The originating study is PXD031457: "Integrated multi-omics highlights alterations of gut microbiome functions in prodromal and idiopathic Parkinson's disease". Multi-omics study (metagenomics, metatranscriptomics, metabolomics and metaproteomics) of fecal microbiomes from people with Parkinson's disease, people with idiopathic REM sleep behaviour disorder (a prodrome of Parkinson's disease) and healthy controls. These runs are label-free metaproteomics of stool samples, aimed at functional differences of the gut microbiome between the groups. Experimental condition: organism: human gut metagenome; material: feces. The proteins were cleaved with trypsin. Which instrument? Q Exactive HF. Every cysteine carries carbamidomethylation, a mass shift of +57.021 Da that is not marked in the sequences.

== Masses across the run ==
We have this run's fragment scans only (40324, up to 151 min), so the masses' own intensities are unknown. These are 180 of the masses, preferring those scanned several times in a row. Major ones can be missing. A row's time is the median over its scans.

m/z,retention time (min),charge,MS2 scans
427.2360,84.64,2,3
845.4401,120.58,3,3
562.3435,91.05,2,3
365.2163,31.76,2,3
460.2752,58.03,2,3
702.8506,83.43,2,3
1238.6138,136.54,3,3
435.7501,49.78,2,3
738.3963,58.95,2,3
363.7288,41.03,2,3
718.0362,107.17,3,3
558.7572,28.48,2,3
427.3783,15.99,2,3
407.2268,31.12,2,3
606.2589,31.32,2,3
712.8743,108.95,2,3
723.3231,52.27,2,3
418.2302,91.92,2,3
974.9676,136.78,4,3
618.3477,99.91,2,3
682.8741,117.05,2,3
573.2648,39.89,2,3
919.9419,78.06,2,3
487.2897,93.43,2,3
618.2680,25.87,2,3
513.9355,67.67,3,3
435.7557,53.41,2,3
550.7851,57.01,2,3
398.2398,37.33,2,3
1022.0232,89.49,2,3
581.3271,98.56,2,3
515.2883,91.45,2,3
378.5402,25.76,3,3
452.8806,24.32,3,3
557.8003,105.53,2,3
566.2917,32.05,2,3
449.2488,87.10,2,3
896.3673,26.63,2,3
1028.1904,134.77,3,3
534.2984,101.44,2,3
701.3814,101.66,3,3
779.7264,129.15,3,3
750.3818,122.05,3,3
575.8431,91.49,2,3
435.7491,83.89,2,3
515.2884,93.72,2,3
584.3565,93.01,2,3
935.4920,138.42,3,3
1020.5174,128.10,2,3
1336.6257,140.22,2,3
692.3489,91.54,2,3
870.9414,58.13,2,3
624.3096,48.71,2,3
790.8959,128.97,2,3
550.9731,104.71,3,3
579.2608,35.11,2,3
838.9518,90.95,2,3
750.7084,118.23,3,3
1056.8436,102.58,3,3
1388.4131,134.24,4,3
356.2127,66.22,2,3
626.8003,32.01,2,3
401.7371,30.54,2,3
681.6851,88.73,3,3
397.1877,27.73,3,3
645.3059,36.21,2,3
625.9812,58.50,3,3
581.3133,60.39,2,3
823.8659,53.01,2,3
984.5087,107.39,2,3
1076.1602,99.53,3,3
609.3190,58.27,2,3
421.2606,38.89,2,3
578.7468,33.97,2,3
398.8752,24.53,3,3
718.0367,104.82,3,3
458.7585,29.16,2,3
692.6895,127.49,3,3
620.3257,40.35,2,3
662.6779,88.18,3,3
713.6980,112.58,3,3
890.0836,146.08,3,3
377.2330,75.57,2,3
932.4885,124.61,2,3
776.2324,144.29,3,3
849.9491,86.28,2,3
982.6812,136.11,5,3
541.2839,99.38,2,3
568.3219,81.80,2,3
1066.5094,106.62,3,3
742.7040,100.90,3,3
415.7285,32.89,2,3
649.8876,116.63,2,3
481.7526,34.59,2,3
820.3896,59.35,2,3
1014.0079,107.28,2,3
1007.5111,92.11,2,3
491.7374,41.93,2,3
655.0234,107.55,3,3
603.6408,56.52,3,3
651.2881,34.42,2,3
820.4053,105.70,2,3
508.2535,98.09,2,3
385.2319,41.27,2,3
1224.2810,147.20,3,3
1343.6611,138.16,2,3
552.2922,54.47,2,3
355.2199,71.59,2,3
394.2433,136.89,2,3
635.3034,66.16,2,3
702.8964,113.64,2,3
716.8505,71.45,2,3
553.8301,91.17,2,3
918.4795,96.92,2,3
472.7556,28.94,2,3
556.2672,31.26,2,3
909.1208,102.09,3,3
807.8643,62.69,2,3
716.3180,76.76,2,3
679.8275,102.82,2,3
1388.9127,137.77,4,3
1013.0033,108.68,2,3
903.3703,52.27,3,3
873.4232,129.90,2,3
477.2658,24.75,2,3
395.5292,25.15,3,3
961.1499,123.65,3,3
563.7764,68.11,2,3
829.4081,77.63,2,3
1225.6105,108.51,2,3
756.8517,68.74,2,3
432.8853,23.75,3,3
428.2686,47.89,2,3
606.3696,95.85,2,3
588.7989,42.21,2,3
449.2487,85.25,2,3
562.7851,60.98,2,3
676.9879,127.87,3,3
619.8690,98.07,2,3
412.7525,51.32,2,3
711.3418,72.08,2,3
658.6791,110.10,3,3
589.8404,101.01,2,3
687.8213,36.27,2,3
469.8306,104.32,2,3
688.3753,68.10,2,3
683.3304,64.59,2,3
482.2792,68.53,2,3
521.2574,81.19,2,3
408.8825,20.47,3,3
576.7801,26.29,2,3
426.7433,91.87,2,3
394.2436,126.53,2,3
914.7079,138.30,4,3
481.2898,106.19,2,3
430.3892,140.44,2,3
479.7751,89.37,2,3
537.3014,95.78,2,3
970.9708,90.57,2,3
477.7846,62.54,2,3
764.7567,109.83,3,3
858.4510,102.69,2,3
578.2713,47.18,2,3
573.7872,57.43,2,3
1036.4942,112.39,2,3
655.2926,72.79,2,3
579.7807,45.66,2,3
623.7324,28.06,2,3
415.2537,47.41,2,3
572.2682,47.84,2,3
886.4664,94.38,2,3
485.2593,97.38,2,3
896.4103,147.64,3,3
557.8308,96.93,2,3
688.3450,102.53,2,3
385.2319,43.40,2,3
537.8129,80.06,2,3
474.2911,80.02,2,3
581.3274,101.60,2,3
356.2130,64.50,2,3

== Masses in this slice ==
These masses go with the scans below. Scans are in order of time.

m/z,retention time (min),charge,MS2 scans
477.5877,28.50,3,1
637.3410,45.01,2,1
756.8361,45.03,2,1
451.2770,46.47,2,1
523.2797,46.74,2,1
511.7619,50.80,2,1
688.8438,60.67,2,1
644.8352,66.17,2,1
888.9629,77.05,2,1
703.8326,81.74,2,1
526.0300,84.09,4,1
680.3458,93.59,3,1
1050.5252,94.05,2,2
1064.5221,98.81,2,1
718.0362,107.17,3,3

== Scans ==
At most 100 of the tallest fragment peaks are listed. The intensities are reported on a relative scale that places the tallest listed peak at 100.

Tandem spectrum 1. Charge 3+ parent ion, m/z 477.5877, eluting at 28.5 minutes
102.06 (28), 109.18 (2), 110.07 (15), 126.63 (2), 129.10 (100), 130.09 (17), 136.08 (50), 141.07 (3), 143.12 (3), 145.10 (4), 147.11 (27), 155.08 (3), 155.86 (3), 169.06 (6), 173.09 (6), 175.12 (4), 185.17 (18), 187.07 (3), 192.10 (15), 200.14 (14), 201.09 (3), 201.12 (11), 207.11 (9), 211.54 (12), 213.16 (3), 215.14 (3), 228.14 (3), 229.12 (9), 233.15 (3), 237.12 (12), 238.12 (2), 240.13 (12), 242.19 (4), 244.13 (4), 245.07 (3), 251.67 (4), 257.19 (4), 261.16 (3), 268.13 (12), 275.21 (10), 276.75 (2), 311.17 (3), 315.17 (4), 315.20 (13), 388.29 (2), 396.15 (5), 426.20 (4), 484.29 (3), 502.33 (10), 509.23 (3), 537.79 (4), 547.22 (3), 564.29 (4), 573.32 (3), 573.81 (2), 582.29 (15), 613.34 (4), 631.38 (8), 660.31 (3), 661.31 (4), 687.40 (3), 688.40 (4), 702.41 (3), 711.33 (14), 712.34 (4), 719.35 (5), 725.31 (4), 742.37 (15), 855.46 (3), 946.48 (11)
Interpretation: EGVAKDEAENLKK 99%
Marked peaks: a1+ 102.06 | y1-H2O+ 129.10 | y1-NH3+ 130.09 | y1+ 147.11 | b2-H2O+ 169.06 | b2+ 187.07 | internal-GVA 228.14 | y4++ 251.67 | y2-H2O+ 257.19 | b3-H2O+ 268.13 | y2+ 275.21 | internal-AKD 315.17 | y3+ 388.29 | y4+ 502.33 | y9++ 537.79 | y10-H2O++ 564.29 | y10++ 573.32 | y10++ 13C 573.81 | b6-H2O+ 582.29 | y5+ 631.38 | y6+ 702.41 | b7-H2O+ 711.33 | b7-H2O+ 13C 712.34 | y8+ 946.48

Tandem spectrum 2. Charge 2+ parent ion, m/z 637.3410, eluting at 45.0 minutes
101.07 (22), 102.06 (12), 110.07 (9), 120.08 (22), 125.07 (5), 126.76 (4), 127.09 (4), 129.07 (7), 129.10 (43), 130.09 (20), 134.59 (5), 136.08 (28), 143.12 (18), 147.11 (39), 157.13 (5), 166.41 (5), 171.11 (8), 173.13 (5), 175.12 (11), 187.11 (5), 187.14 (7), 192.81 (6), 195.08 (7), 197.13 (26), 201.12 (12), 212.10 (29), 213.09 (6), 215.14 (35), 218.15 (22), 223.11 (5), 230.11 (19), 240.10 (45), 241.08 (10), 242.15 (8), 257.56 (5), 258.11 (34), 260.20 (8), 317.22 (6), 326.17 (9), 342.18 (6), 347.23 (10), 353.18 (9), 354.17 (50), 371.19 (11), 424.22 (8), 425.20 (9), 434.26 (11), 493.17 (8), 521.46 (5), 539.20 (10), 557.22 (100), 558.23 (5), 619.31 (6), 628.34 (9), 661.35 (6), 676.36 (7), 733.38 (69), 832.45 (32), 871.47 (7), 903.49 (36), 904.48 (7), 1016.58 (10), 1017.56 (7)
Interpretation: QEIAVGNQSSLK 99%
Marked peaks: a1+ 101.07 | E immonium 102.06 | y1-H2O+ 129.10 | y1-NH3+ 130.09 | internal-AV-CO 143.12 | y1+ 147.11 | internal-AV 171.11 | internal-SL-CO 173.13 | internal-SL 201.12 | a2+ 230.11 | b2-H2O+ 240.10 | b2-NH3+ 241.08 | b2+ 258.11 | y2+ 260.20 | internal-AVGN 342.18 | y3+ 347.23 | b3-H2O+ 353.18 | b3-NH3+ 354.17 | b3+ 371.19 | b4-H2O+ 424.22 | b4-NH3+ 425.20 | y4+ 434.26 | precursor-H2O++ 628.34 | y6+ 676.36 | y7+ 733.38 | y8+ 832.45 | y9+ 903.49 | y9+ 13C 904.48 | y10+ 1016.58

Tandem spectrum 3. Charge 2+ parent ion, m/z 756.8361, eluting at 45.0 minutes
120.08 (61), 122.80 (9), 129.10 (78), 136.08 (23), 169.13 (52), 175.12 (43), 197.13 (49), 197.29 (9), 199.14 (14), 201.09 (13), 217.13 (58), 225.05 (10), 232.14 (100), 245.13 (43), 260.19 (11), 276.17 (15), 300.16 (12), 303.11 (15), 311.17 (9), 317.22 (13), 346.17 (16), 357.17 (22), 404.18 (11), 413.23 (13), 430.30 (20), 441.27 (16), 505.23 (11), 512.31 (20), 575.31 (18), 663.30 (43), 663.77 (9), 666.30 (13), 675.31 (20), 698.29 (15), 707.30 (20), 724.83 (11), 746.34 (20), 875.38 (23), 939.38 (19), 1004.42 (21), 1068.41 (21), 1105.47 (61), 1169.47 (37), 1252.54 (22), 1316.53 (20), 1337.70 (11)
Interpretation: VPFTEEM(ox)GTTGDGR 99%
Marked peaks: F immonium 120.08 | a2+ 169.13 | y1+ 175.12 | b2+ 197.13 | internal-PF-CO 217.13 | y2+ 232.14 | internal-PF 245.13 | internal-PFT 346.17 | y4+ 404.18 | y5+ 505.23 | y7+ 663.30 | y13-CH4SO++ 675.31 | y13-H2O++ 698.29 | y13++ 707.30 | precursor-CH4SO++ 724.83 | y8-CH4SO+ 746.34 | y9-CH4SO+ 875.38 | y9+ 939.38 | y10-CH4SO+ 1004.42 | y10+ 1068.41 | y11-CH4SO+ 1105.47 | y11+ 1169.47 | y12-CH4SO+ 1252.54 | y12+ 1316.53

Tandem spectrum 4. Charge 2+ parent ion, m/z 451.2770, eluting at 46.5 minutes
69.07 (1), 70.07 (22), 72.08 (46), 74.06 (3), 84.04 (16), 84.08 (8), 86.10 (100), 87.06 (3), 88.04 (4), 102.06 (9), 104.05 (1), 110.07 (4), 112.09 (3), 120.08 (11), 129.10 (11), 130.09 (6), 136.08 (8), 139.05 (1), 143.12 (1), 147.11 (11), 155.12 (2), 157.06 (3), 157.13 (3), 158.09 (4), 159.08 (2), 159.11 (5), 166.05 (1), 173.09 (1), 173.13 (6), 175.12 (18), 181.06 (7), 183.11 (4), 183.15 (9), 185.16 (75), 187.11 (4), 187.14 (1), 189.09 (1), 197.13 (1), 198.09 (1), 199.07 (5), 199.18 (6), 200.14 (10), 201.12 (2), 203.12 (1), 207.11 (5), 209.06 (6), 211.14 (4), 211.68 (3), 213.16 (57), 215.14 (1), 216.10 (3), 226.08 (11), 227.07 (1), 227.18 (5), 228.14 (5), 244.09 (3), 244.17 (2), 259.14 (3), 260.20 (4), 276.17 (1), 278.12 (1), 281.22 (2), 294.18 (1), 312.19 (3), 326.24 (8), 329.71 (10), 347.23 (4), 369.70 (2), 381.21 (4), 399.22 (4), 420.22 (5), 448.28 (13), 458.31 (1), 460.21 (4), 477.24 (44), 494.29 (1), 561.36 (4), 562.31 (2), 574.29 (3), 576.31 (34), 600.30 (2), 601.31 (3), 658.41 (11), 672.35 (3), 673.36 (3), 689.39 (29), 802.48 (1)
Interpretation: VLLVGGSTR 75%; else VILVGGSTR 20%
Marked peaks, assuming the first: V immonium 72.08 | T immonium 74.06 | L/I immonium 86.10 | R-NH3 immonium 112.09 | y1-NH3+ 158.09 | y1+ 175.12 | a2+ 185.16 | internal-ST 189.09 | internal-LL-CO 199.18 | b2+ 213.16 | internal-LL 227.18 | y2-NH3+ 259.14 | y2+ 276.17 | b3+ 326.24 | y4+ 420.22 | y5-NH3+ 460.21 | y5+ 477.24 | y6+ 576.31 | y7+ 689.39 | y8+ 802.48

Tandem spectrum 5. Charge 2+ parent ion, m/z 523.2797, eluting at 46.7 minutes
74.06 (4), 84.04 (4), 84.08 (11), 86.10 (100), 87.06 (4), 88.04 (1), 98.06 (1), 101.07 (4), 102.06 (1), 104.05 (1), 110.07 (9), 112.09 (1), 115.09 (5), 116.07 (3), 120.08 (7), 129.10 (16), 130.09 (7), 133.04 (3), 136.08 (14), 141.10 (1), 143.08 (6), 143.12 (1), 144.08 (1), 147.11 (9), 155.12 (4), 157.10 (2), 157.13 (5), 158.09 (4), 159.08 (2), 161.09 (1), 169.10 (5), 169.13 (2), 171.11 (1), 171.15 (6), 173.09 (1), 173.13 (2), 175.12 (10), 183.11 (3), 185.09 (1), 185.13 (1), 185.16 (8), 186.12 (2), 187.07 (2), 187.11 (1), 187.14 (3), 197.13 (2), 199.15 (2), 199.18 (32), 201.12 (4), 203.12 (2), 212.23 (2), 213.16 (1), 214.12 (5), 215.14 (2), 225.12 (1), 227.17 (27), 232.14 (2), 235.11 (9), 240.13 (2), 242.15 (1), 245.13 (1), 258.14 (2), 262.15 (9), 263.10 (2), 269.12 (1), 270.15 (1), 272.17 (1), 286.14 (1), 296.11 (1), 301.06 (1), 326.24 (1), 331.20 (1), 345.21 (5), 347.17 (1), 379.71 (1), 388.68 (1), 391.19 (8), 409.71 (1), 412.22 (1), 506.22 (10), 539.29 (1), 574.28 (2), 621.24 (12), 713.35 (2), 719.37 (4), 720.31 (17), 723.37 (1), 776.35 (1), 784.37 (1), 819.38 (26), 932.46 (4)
Interpretation: ILVVDDESR 99%
Marked peaks: E-H2O immonium 84.04 | L/I immonium 86.10 | D immonium 88.04 | E immonium 102.06 | R-NH3 immonium 112.09 | y1-NH3+ 158.09 | internal-VV-CO 171.15 | y1+ 175.12 | internal-LV-CO 185.16 | internal-VV 199.15 | a2+ 199.18 | internal-LV 213.16 | b2+ 227.17 | y2-NH3+ 245.13 | y2+ 262.15 | b3+ 326.24 | y3+ 391.19 | y4+ 506.22 | y5+ 621.24 | y6+ 720.31 | y7+ 819.38 | y8+ 932.46

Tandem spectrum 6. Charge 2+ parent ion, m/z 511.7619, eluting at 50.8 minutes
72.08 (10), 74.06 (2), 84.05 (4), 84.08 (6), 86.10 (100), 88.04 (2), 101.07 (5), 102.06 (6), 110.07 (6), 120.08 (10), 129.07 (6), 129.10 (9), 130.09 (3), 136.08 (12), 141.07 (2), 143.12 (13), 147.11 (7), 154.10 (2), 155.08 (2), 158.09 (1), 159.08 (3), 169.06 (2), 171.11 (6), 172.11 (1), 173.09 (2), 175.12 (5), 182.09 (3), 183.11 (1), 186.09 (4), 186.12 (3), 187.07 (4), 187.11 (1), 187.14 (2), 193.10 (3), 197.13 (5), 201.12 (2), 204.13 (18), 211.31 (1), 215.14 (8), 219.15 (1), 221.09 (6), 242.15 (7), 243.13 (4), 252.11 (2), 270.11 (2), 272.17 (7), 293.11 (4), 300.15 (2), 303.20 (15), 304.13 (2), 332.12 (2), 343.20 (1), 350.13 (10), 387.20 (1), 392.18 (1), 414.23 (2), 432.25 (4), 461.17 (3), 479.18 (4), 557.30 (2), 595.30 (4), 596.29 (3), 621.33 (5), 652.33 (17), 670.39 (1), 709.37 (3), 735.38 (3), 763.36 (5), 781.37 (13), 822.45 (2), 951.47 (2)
Interpretation: AGLEGYEVGK 99%
Marked peaks: V immonium 72.08 | E-H2O immonium 84.05 | K-NH3 immonium 84.08 | L/I immonium 86.10 | a2+ 101.07 | E immonium 102.06 | b2+ 129.07 | y1-H2O+ 129.10 | y1-NH3+ 130.09 | Y immonium 136.08 | internal-GL-CO 143.12 | y1+ 147.11 | internal-EG-CO 159.08 | internal-EG-H2O 169.06 | internal-GL 171.11 | y2-H2O+ 186.12 | internal-EG 187.07 | y2-NH3+ 187.11 | internal-GY-CO 193.10 | y2+ 204.13 | internal-LE-CO 215.14 | internal-GY 221.09 | b3+ 242.15 | internal-LE 243.13 | internal-YE 293.11 | internal-GLE 300.15 | y3+ 303.20 | internal-EGY-H2O 332.12 | internal-EGY 350.13 | internal-YEV 392.18 | y4-H2O+ 414.23 | y4+ 432.25 | internal-EGYE 479.18 | y6+ 652.33 | y7-H2O+ 763.36 | y7+ 781.37 | y9+ 951.47

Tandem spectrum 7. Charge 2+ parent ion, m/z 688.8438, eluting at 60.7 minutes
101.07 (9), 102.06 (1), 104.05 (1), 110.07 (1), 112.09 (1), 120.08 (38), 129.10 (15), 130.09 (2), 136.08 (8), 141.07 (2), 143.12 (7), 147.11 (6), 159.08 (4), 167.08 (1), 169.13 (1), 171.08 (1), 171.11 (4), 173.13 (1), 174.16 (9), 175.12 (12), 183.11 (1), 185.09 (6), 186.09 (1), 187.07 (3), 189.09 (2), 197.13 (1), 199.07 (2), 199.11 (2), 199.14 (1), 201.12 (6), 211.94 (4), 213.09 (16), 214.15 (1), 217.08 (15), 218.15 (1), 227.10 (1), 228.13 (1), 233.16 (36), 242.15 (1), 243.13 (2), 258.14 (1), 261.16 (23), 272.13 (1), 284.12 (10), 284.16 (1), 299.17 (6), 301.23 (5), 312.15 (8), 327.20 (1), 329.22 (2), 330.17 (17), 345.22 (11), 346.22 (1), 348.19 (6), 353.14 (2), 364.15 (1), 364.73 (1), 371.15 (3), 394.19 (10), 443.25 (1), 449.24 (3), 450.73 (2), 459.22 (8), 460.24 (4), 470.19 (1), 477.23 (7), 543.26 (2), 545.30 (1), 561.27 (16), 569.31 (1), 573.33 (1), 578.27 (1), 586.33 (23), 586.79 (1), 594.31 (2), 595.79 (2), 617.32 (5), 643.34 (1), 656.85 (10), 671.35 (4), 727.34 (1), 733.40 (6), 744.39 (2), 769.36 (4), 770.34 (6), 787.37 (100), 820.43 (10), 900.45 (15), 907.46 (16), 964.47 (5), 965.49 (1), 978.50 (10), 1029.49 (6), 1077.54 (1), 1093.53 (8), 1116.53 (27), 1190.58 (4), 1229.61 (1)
Interpretation: FLSELPEGSQNR 99%
Marked peaks: Q immonium 101.07 | E immonium 102.06 | R-NH3 immonium 112.09 | F immonium 120.08 | internal-LS-CO 173.13 | y1+ 175.12 | internal-LS-H2O 183.11 | internal-SE-CO 189.09 | internal-SE-H2O 199.07 | internal-PE-CO 199.11 | internal-LS 201.12 | internal-SE 217.08 | internal-PE 227.10 | a2+ 233.16 | internal-EL 243.13 | b2+ 261.16 | y2-NH3+ 272.13 | internal-LSE-H2O 312.15 | internal-LSE 330.17 | b3+ 348.19 | internal-PEGS 371.15 | y7++ 394.19 | internal-LSEL 443.25 | a4+ 449.24 | y8++ 450.73 | b4-H2O+ 459.22 | b4+ 477.23 | y5-H2O+ 543.26 | y5+ 561.27 | y7-H2O+ 769.36 | y7-NH3+ 770.34 | y7+ 787.37 | y8+ 900.45 | y9+ 1029.49 | y10+ 1116.53 | y11+ 1229.61
Probable co-eluting peptide: GEPDASSFPSGGLR (2+, m/z 688.83): b2+ 187.07 | b3+ 284.12 | y3+ 345.22 | b5+ 470.19 | y6+ 586.33 | y7+ 733.40 | y8+ 820.43 | y9+ 907.46 | y10+ 978.50 | y11+ 1093.53 | y12+ 1190.58

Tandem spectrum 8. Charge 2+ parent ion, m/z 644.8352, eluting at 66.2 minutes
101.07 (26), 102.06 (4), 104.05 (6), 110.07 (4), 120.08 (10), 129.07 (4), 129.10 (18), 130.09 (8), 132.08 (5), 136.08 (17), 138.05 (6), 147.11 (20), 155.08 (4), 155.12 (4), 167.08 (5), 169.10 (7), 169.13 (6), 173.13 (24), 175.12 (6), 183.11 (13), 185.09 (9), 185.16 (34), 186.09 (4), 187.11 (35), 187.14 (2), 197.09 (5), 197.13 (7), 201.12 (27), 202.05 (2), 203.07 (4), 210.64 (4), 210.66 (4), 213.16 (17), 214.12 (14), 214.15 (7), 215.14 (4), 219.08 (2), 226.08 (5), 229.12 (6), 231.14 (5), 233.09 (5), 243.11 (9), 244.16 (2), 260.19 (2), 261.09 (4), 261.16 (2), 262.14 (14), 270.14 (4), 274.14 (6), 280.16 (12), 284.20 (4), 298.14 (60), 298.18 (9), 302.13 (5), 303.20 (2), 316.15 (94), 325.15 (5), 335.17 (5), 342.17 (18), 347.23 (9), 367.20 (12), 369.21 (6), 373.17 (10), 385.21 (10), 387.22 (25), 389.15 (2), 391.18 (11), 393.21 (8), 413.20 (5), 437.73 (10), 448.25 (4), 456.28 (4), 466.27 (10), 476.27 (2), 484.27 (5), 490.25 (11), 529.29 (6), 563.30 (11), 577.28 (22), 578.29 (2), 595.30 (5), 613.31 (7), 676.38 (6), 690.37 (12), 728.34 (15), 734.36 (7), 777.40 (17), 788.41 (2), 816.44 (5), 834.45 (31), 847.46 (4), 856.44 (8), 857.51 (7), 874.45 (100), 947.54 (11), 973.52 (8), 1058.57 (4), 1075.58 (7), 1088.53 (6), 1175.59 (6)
Interpretation: LSDVPSLSVEDK 99%
Marked peaks: E immonium 102.06 | y1-H2O+ 129.10 | y1-NH3+ 130.09 | y1+ 147.11 | internal-PS-H2O 167.08 | internal-SV-H2O 169.10 | internal-VP-CO 169.13 | a2+ 173.13 | b2-H2O+ 183.11 | internal-PS 185.09 | internal-SV 187.11 | internal-VP 197.13 | b2+ 201.12 | internal-SD 203.07 | internal-VE 229.12 | y2+ 262.14 | internal-PSL-H2O 280.16 | b3-H2O+ 298.14 | internal-PSL 298.18 | internal-SDV 302.13 | b3+ 316.15 | y3-H2O+ 373.17 | internal-PSLS 385.21 | internal-SLSV 387.22 | y3+ 391.18 | y8++ 437.73 | internal-PSLSV 484.27 | y4+ 490.25 | y5+ 577.28 | internal-PSLSVE 613.31 | y6+ 690.37 | y7+ 777.40 | y8-H2O+ 856.44 | y8+ 874.45 | y9+ 973.52

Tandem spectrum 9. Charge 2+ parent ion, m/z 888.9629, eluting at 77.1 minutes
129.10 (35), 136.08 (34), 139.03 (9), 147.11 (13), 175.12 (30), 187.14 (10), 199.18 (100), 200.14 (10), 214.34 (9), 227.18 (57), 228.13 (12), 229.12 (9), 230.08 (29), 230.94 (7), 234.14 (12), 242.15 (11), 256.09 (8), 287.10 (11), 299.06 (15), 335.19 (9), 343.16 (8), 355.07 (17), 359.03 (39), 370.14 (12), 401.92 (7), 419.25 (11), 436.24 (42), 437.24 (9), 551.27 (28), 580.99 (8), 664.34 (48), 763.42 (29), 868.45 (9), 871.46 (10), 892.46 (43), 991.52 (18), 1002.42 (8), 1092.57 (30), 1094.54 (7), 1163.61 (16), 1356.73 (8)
Interpretation: LINDGTATVEVLDTTSK 99%
Marked peaks: y1-H2O+ 129.10 | y1+ 147.11 | a2+ 199.18 | internal-IN-CO 200.14 | b2+ 227.18 | internal-IN 228.13 | internal-VE 229.12 | internal-ND 230.08 | y2+ 234.14 | internal-NDG 287.10 | y3+ 335.19 | internal-IND 343.16 | y4+ 436.24 | y5+ 551.27 | y6+ 664.34 | y7+ 763.42 | b9-NH3+ 868.45 | y8+ 892.46 | y9+ 991.52 | y10+ 1092.57 | y11+ 1163.61

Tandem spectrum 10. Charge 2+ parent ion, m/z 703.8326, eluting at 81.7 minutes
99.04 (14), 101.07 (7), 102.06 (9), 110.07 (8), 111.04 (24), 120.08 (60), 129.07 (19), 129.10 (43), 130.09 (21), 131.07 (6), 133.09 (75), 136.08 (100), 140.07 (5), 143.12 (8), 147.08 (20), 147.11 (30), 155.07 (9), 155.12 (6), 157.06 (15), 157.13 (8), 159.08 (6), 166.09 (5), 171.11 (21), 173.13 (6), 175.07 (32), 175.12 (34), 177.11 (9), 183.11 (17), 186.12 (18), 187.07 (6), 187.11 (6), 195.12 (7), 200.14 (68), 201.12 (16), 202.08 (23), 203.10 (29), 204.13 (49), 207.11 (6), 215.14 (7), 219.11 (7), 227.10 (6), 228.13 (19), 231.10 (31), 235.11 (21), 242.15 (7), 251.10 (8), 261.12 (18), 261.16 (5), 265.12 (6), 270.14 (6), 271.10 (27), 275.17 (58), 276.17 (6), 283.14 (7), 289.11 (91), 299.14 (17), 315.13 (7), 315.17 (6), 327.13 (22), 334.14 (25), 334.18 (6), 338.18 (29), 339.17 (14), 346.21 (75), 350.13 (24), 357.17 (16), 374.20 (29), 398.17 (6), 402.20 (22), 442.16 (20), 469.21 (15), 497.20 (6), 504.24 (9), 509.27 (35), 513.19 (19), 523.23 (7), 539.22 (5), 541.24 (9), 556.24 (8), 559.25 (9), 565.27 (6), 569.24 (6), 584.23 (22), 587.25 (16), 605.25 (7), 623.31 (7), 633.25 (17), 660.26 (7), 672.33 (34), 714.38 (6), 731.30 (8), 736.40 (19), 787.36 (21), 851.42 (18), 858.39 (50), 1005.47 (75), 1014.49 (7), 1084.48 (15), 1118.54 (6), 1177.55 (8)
Interpretation: SSNIFADYYAAGK 99%
Marked peaks: internal-AG-CO 101.07 | F immonium 120.08 | internal-AG 129.07 | y1-H2O+ 129.10 | y1-NH3+ 130.09 | Y immonium 136.08 | a2+ 147.08 | y1+ 147.11 | b2-H2O+ 157.06 | internal-AD-CO 159.08 | b2+ 175.07 | y2-H2O+ 186.12 | internal-AD 187.07 | y2-NH3+ 187.11 | internal-NI-CO 200.14 | internal-SN 202.08 | y2+ 204.13 | internal-YA-CO 207.11 | internal-FA 219.11 | internal-NI 228.13 | internal-YA 235.11 | a3+ 261.12 | internal-IF 261.16 | b3-H2O+ 271.10 | y3+ 275.17 | y3+ 13C 276.17 | b3+ 289.11 | internal-YY-CO 299.14 | internal-SNI 315.17 | internal-YY 327.13 | internal-FAD 334.14 | y4+ 346.21 | internal-ADY 350.13 | a4+ 374.20 | internal-YYA 398.17 | b4+ 402.20 | internal-DYY 442.16 | internal-YYAA 469.21 | internal-FADY 497.20 | y5+ 509.27 | internal-ADYY 513.19 | y6+ 672.33 | y7+ 787.36 | y8+ 858.39 | y9+ 1005.47 | y10+ 1118.54

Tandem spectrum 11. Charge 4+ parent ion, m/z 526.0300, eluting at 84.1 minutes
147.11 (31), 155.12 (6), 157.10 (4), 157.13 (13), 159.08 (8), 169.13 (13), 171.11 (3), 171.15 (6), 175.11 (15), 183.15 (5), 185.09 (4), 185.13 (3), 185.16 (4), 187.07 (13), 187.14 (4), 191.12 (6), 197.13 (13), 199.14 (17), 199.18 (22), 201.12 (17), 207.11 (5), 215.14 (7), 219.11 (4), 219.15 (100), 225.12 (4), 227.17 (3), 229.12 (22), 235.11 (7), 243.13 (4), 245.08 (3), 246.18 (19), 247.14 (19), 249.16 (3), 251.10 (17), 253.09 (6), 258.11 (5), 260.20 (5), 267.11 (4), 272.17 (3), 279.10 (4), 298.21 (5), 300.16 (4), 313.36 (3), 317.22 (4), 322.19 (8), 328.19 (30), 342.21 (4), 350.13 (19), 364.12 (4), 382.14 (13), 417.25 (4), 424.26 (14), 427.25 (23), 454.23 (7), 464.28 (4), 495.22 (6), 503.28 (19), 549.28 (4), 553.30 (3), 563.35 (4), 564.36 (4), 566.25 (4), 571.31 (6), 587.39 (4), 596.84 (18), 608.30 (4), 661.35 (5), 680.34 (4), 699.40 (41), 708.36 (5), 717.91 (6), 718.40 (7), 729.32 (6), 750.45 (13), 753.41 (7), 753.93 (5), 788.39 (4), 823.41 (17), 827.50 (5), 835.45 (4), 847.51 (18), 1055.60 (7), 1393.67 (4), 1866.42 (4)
Interpretation: FVADYALEHDIKPVGAEVK 99%
Marked peaks: y1+ 147.11 | a2+ 219.15 | y5-H2O++ 243.13 | y2+ 246.18 | b2+ 247.14 | internal-GAE 258.11 | internal-AEV 300.16 | internal-ADY 350.13 | internal-EHD-H2O 364.12 | internal-EHD 382.14 | internal-PVGAE 454.23 | internal-LEHD 495.22 | y5+ 503.28 | internal-PVGAEV 553.30 | y11++ 596.84 | y12++ 661.35 | y7+ 699.40 | y13++ 717.91 | y13++ 13C 718.40 | y14++ 753.41 | y14++ 13C 753.93 | y8+ 827.50 | y10+ 1055.60

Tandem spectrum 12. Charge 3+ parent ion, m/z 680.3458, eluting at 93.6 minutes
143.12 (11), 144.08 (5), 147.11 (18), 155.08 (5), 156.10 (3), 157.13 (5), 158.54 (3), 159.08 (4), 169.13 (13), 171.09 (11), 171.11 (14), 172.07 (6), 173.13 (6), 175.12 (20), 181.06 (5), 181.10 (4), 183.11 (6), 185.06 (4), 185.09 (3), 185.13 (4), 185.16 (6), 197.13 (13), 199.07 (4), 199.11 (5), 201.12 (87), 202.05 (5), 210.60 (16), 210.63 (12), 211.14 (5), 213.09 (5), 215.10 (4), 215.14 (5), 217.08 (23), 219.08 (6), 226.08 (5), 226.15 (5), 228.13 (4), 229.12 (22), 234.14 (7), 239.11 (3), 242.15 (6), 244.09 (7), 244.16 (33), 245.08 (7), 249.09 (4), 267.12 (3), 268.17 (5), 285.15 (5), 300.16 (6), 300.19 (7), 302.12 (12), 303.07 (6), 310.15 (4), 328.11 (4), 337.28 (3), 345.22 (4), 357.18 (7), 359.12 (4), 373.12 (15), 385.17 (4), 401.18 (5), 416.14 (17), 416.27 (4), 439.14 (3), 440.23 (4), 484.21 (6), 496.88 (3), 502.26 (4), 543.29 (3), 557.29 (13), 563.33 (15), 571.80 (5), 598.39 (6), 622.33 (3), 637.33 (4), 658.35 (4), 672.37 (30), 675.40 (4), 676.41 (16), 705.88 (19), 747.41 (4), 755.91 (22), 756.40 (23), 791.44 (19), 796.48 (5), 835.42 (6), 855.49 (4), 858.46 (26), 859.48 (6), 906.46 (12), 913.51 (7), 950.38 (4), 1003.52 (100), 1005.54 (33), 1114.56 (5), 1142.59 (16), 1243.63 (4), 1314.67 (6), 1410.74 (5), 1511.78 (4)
Interpretation: DENGLPVATHFSVPTEGLR 99%
Marked peaks: y1+ 175.12 | a2+ 217.08 | b2+ 245.08 | internal-GLP 268.17 | internal-NGL 285.15 | internal-EGL 300.16 | internal-ATH 310.15 | y3+ 345.22 | b3+ 359.12 | internal-PTEG 385.17 | b4+ 416.14 | y10++ 571.80 | y11++ 622.33 | y6+ 672.37 | y14++ 755.91 | y14++ 13C 756.40 | y8+ 858.46 | y9+ 1005.54 | y10+ 1142.59 | y11+ 1243.63 | y12+ 1314.67

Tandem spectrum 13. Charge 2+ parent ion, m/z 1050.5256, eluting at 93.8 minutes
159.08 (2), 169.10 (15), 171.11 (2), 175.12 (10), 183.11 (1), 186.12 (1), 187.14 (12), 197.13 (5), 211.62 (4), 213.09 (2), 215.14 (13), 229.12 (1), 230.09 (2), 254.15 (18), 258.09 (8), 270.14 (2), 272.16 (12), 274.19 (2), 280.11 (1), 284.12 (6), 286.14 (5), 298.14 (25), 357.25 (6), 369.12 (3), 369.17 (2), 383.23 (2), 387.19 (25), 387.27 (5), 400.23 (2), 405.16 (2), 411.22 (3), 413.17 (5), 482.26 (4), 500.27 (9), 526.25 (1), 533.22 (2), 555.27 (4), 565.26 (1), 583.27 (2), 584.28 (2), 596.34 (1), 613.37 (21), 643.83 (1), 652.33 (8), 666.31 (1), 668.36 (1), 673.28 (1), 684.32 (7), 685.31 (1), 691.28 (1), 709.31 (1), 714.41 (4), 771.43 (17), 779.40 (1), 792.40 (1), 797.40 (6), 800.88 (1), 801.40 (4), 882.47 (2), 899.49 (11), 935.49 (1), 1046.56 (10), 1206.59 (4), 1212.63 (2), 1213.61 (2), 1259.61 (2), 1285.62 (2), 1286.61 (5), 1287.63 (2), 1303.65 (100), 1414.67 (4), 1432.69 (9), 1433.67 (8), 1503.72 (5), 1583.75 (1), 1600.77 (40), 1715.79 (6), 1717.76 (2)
Interpretation: ITGLDPAEPCFQGTPELVR 99%
Marked peaks: internal-TG 159.08 | internal-PA 169.10 | internal-GL 171.11 | y1+ 175.12 | a2+ 187.14 | b2-H2O+ 197.13 | internal-DP 213.09 | b2+ 215.14 | internal-LD 229.12 | internal-PC-CO 230.09 | b3-H2O+ 254.15 | internal-PC 258.09 | b3+ 272.16 | y2+ 274.19 | internal-DPA 284.12 | internal-GLD 286.14 | internal-PAE 298.14 | internal-TGLD 387.19 | y3+ 387.27 | internal-PCF 405.16 | internal-DPAE 413.17 | b5-H2O+ 482.26 | b5+ 500.27 | internal-PCFQ 533.22 | y5-NH3+ 596.34 | y5+ 613.37 | y11++ 652.33 | b7+ 668.36 | internal-PCFQGT 691.28 | y6+ 714.41 | y7+ 771.43 | b8-H2O+ 779.40 | b8+ 797.40 | y14++ 800.88 | y8-NH3+ 882.47 | y8+ 899.49 | y9+ 1046.56 | y10+ 1206.59 | y11-H2O+ 1285.62 | y11-NH3+ 1286.61 | y11-NH3+ 13C 1287.63 | y11+ 1303.65 | y12-H2O+ 1414.67 | y12+ 1432.69 | y13+ 1503.72 | y14-NH3+ 1583.75 | y14+ 1600.77 | y15+ 1715.79

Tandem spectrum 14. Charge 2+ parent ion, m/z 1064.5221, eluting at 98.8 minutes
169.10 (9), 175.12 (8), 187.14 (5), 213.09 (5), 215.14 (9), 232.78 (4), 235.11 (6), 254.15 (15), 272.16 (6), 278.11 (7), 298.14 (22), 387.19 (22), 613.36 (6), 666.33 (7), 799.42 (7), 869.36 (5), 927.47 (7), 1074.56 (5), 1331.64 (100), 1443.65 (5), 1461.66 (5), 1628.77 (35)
Compared with scan 13, this peptide measures about 27.99 Da heavier. Shared peaks include scan 13's b2+, b3+, y1+ and y5+. Moved by the same mass, divided by the ion's charge: that scan's y7+ to 799.42, y8+ to 927.47, y9+ to 1074.56, y11+ to 1331.64, y11++ to 666.33.
Interpretation: ITGLDPAEPCFQGT(fo)PELVR 85%
Marked peaks: internal-PA 169.10 | y1+ 175.12 | a2+ 187.14 | internal-DP 213.09 | b2+ 215.14 | b3-H2O+ 254.15 | b3+ 272.16 | internal-PAE 298.14 | internal-TGLD 387.19 | y5+ 613.36 | y11++ 666.33 | y7+ 799.42 | y8+ 927.47 | y9+ 1074.56 | y11+ 1331.64 | y12-NH3+ 1443.65 | y14+ 1628.77

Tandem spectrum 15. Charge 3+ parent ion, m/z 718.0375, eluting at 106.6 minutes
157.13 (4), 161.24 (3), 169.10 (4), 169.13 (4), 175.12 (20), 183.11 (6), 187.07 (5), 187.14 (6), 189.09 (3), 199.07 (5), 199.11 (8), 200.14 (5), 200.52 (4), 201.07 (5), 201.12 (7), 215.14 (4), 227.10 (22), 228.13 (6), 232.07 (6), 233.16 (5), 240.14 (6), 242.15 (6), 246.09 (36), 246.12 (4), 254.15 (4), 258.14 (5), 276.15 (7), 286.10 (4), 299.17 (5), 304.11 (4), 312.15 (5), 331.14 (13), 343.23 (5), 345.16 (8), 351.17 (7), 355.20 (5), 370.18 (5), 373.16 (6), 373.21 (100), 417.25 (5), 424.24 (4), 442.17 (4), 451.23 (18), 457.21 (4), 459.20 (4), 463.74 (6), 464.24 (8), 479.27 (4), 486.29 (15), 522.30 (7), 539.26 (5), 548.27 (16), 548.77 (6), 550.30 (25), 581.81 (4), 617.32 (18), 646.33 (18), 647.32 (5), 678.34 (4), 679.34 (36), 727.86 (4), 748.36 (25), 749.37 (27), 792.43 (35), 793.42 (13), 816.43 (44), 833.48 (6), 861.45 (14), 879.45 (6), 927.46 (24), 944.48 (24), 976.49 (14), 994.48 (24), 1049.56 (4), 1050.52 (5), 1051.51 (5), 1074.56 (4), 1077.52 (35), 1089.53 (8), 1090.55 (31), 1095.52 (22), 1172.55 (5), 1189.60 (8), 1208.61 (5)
Interpretation: LAEHVELSDTIQVACLPEK 99%
Marked peaks: a2+ 157.13 | internal-LS-H2O 183.11 | internal-TI-CO 187.14 | internal-PE-CO 199.11 | internal-QV-CO 200.14 | internal-LS 201.12 | internal-TI 215.14 | internal-PE 227.10 | internal-QV 228.13 | internal-AC 232.07 | internal-IQ 242.15 | y2-H2O+ 258.14 | y2+ 276.15 | internal-SDT-H2O 286.10 | internal-QVA 299.17 | internal-SDT 304.11 | internal-VAC 331.14 | internal-ACL 345.16 | y3-H2O+ 355.20 | y3+ 373.21 | b4+ 451.23 | internal-QVAC 459.20 | y8-H2O++ 463.74 | internal-HVEL 479.27 | y4+ 486.29 | a5+ 522.30 | b10-H2O++ 539.26 | b10++ 548.27 | b10++ 13C 548.77 | b5+ 550.30 | y5+ 646.33 | y5+ 13C 647.32 | b6+ 679.34 | b7+ 792.43 | b7+ 13C 793.42 | y7+ 816.43 | b8-H2O+ 861.45 | b8+ 879.45 | y8-NH3+ 927.46 | y8+ 944.48 | b9-H2O+ 976.49 | b9+ 994.48 | b10-H2O+ 1077.52 | b10+ 1095.52 | b11+ 1208.61

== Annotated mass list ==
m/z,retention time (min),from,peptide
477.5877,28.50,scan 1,EGVAKDEAENLKK
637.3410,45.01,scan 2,QEIAVGNQSSLK
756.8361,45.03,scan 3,VPFTEEM(ox)GTTGDGR
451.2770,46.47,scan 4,VLLVGGSTR (I or L uncertain)
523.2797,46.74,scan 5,ILVVDDESR
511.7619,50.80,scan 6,AGLEGYEVGK
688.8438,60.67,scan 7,FLSELPEGSQNR
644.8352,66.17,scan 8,LSDVPSLSVEDK
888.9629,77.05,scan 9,LINDGTATVEVLDTTSK
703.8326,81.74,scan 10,SSNIFADYYAAGK
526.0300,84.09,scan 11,FVADYALEHDIKPVGAEVK
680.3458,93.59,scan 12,DENGLPVATHFSVPTEGLR
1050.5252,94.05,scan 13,ITGLDPAEPCFQGTPELVR
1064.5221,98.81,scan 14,ITGLDPAEPCFQGT(fo)PELVR
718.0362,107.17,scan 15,LAEHVELSDTIQVACLPEK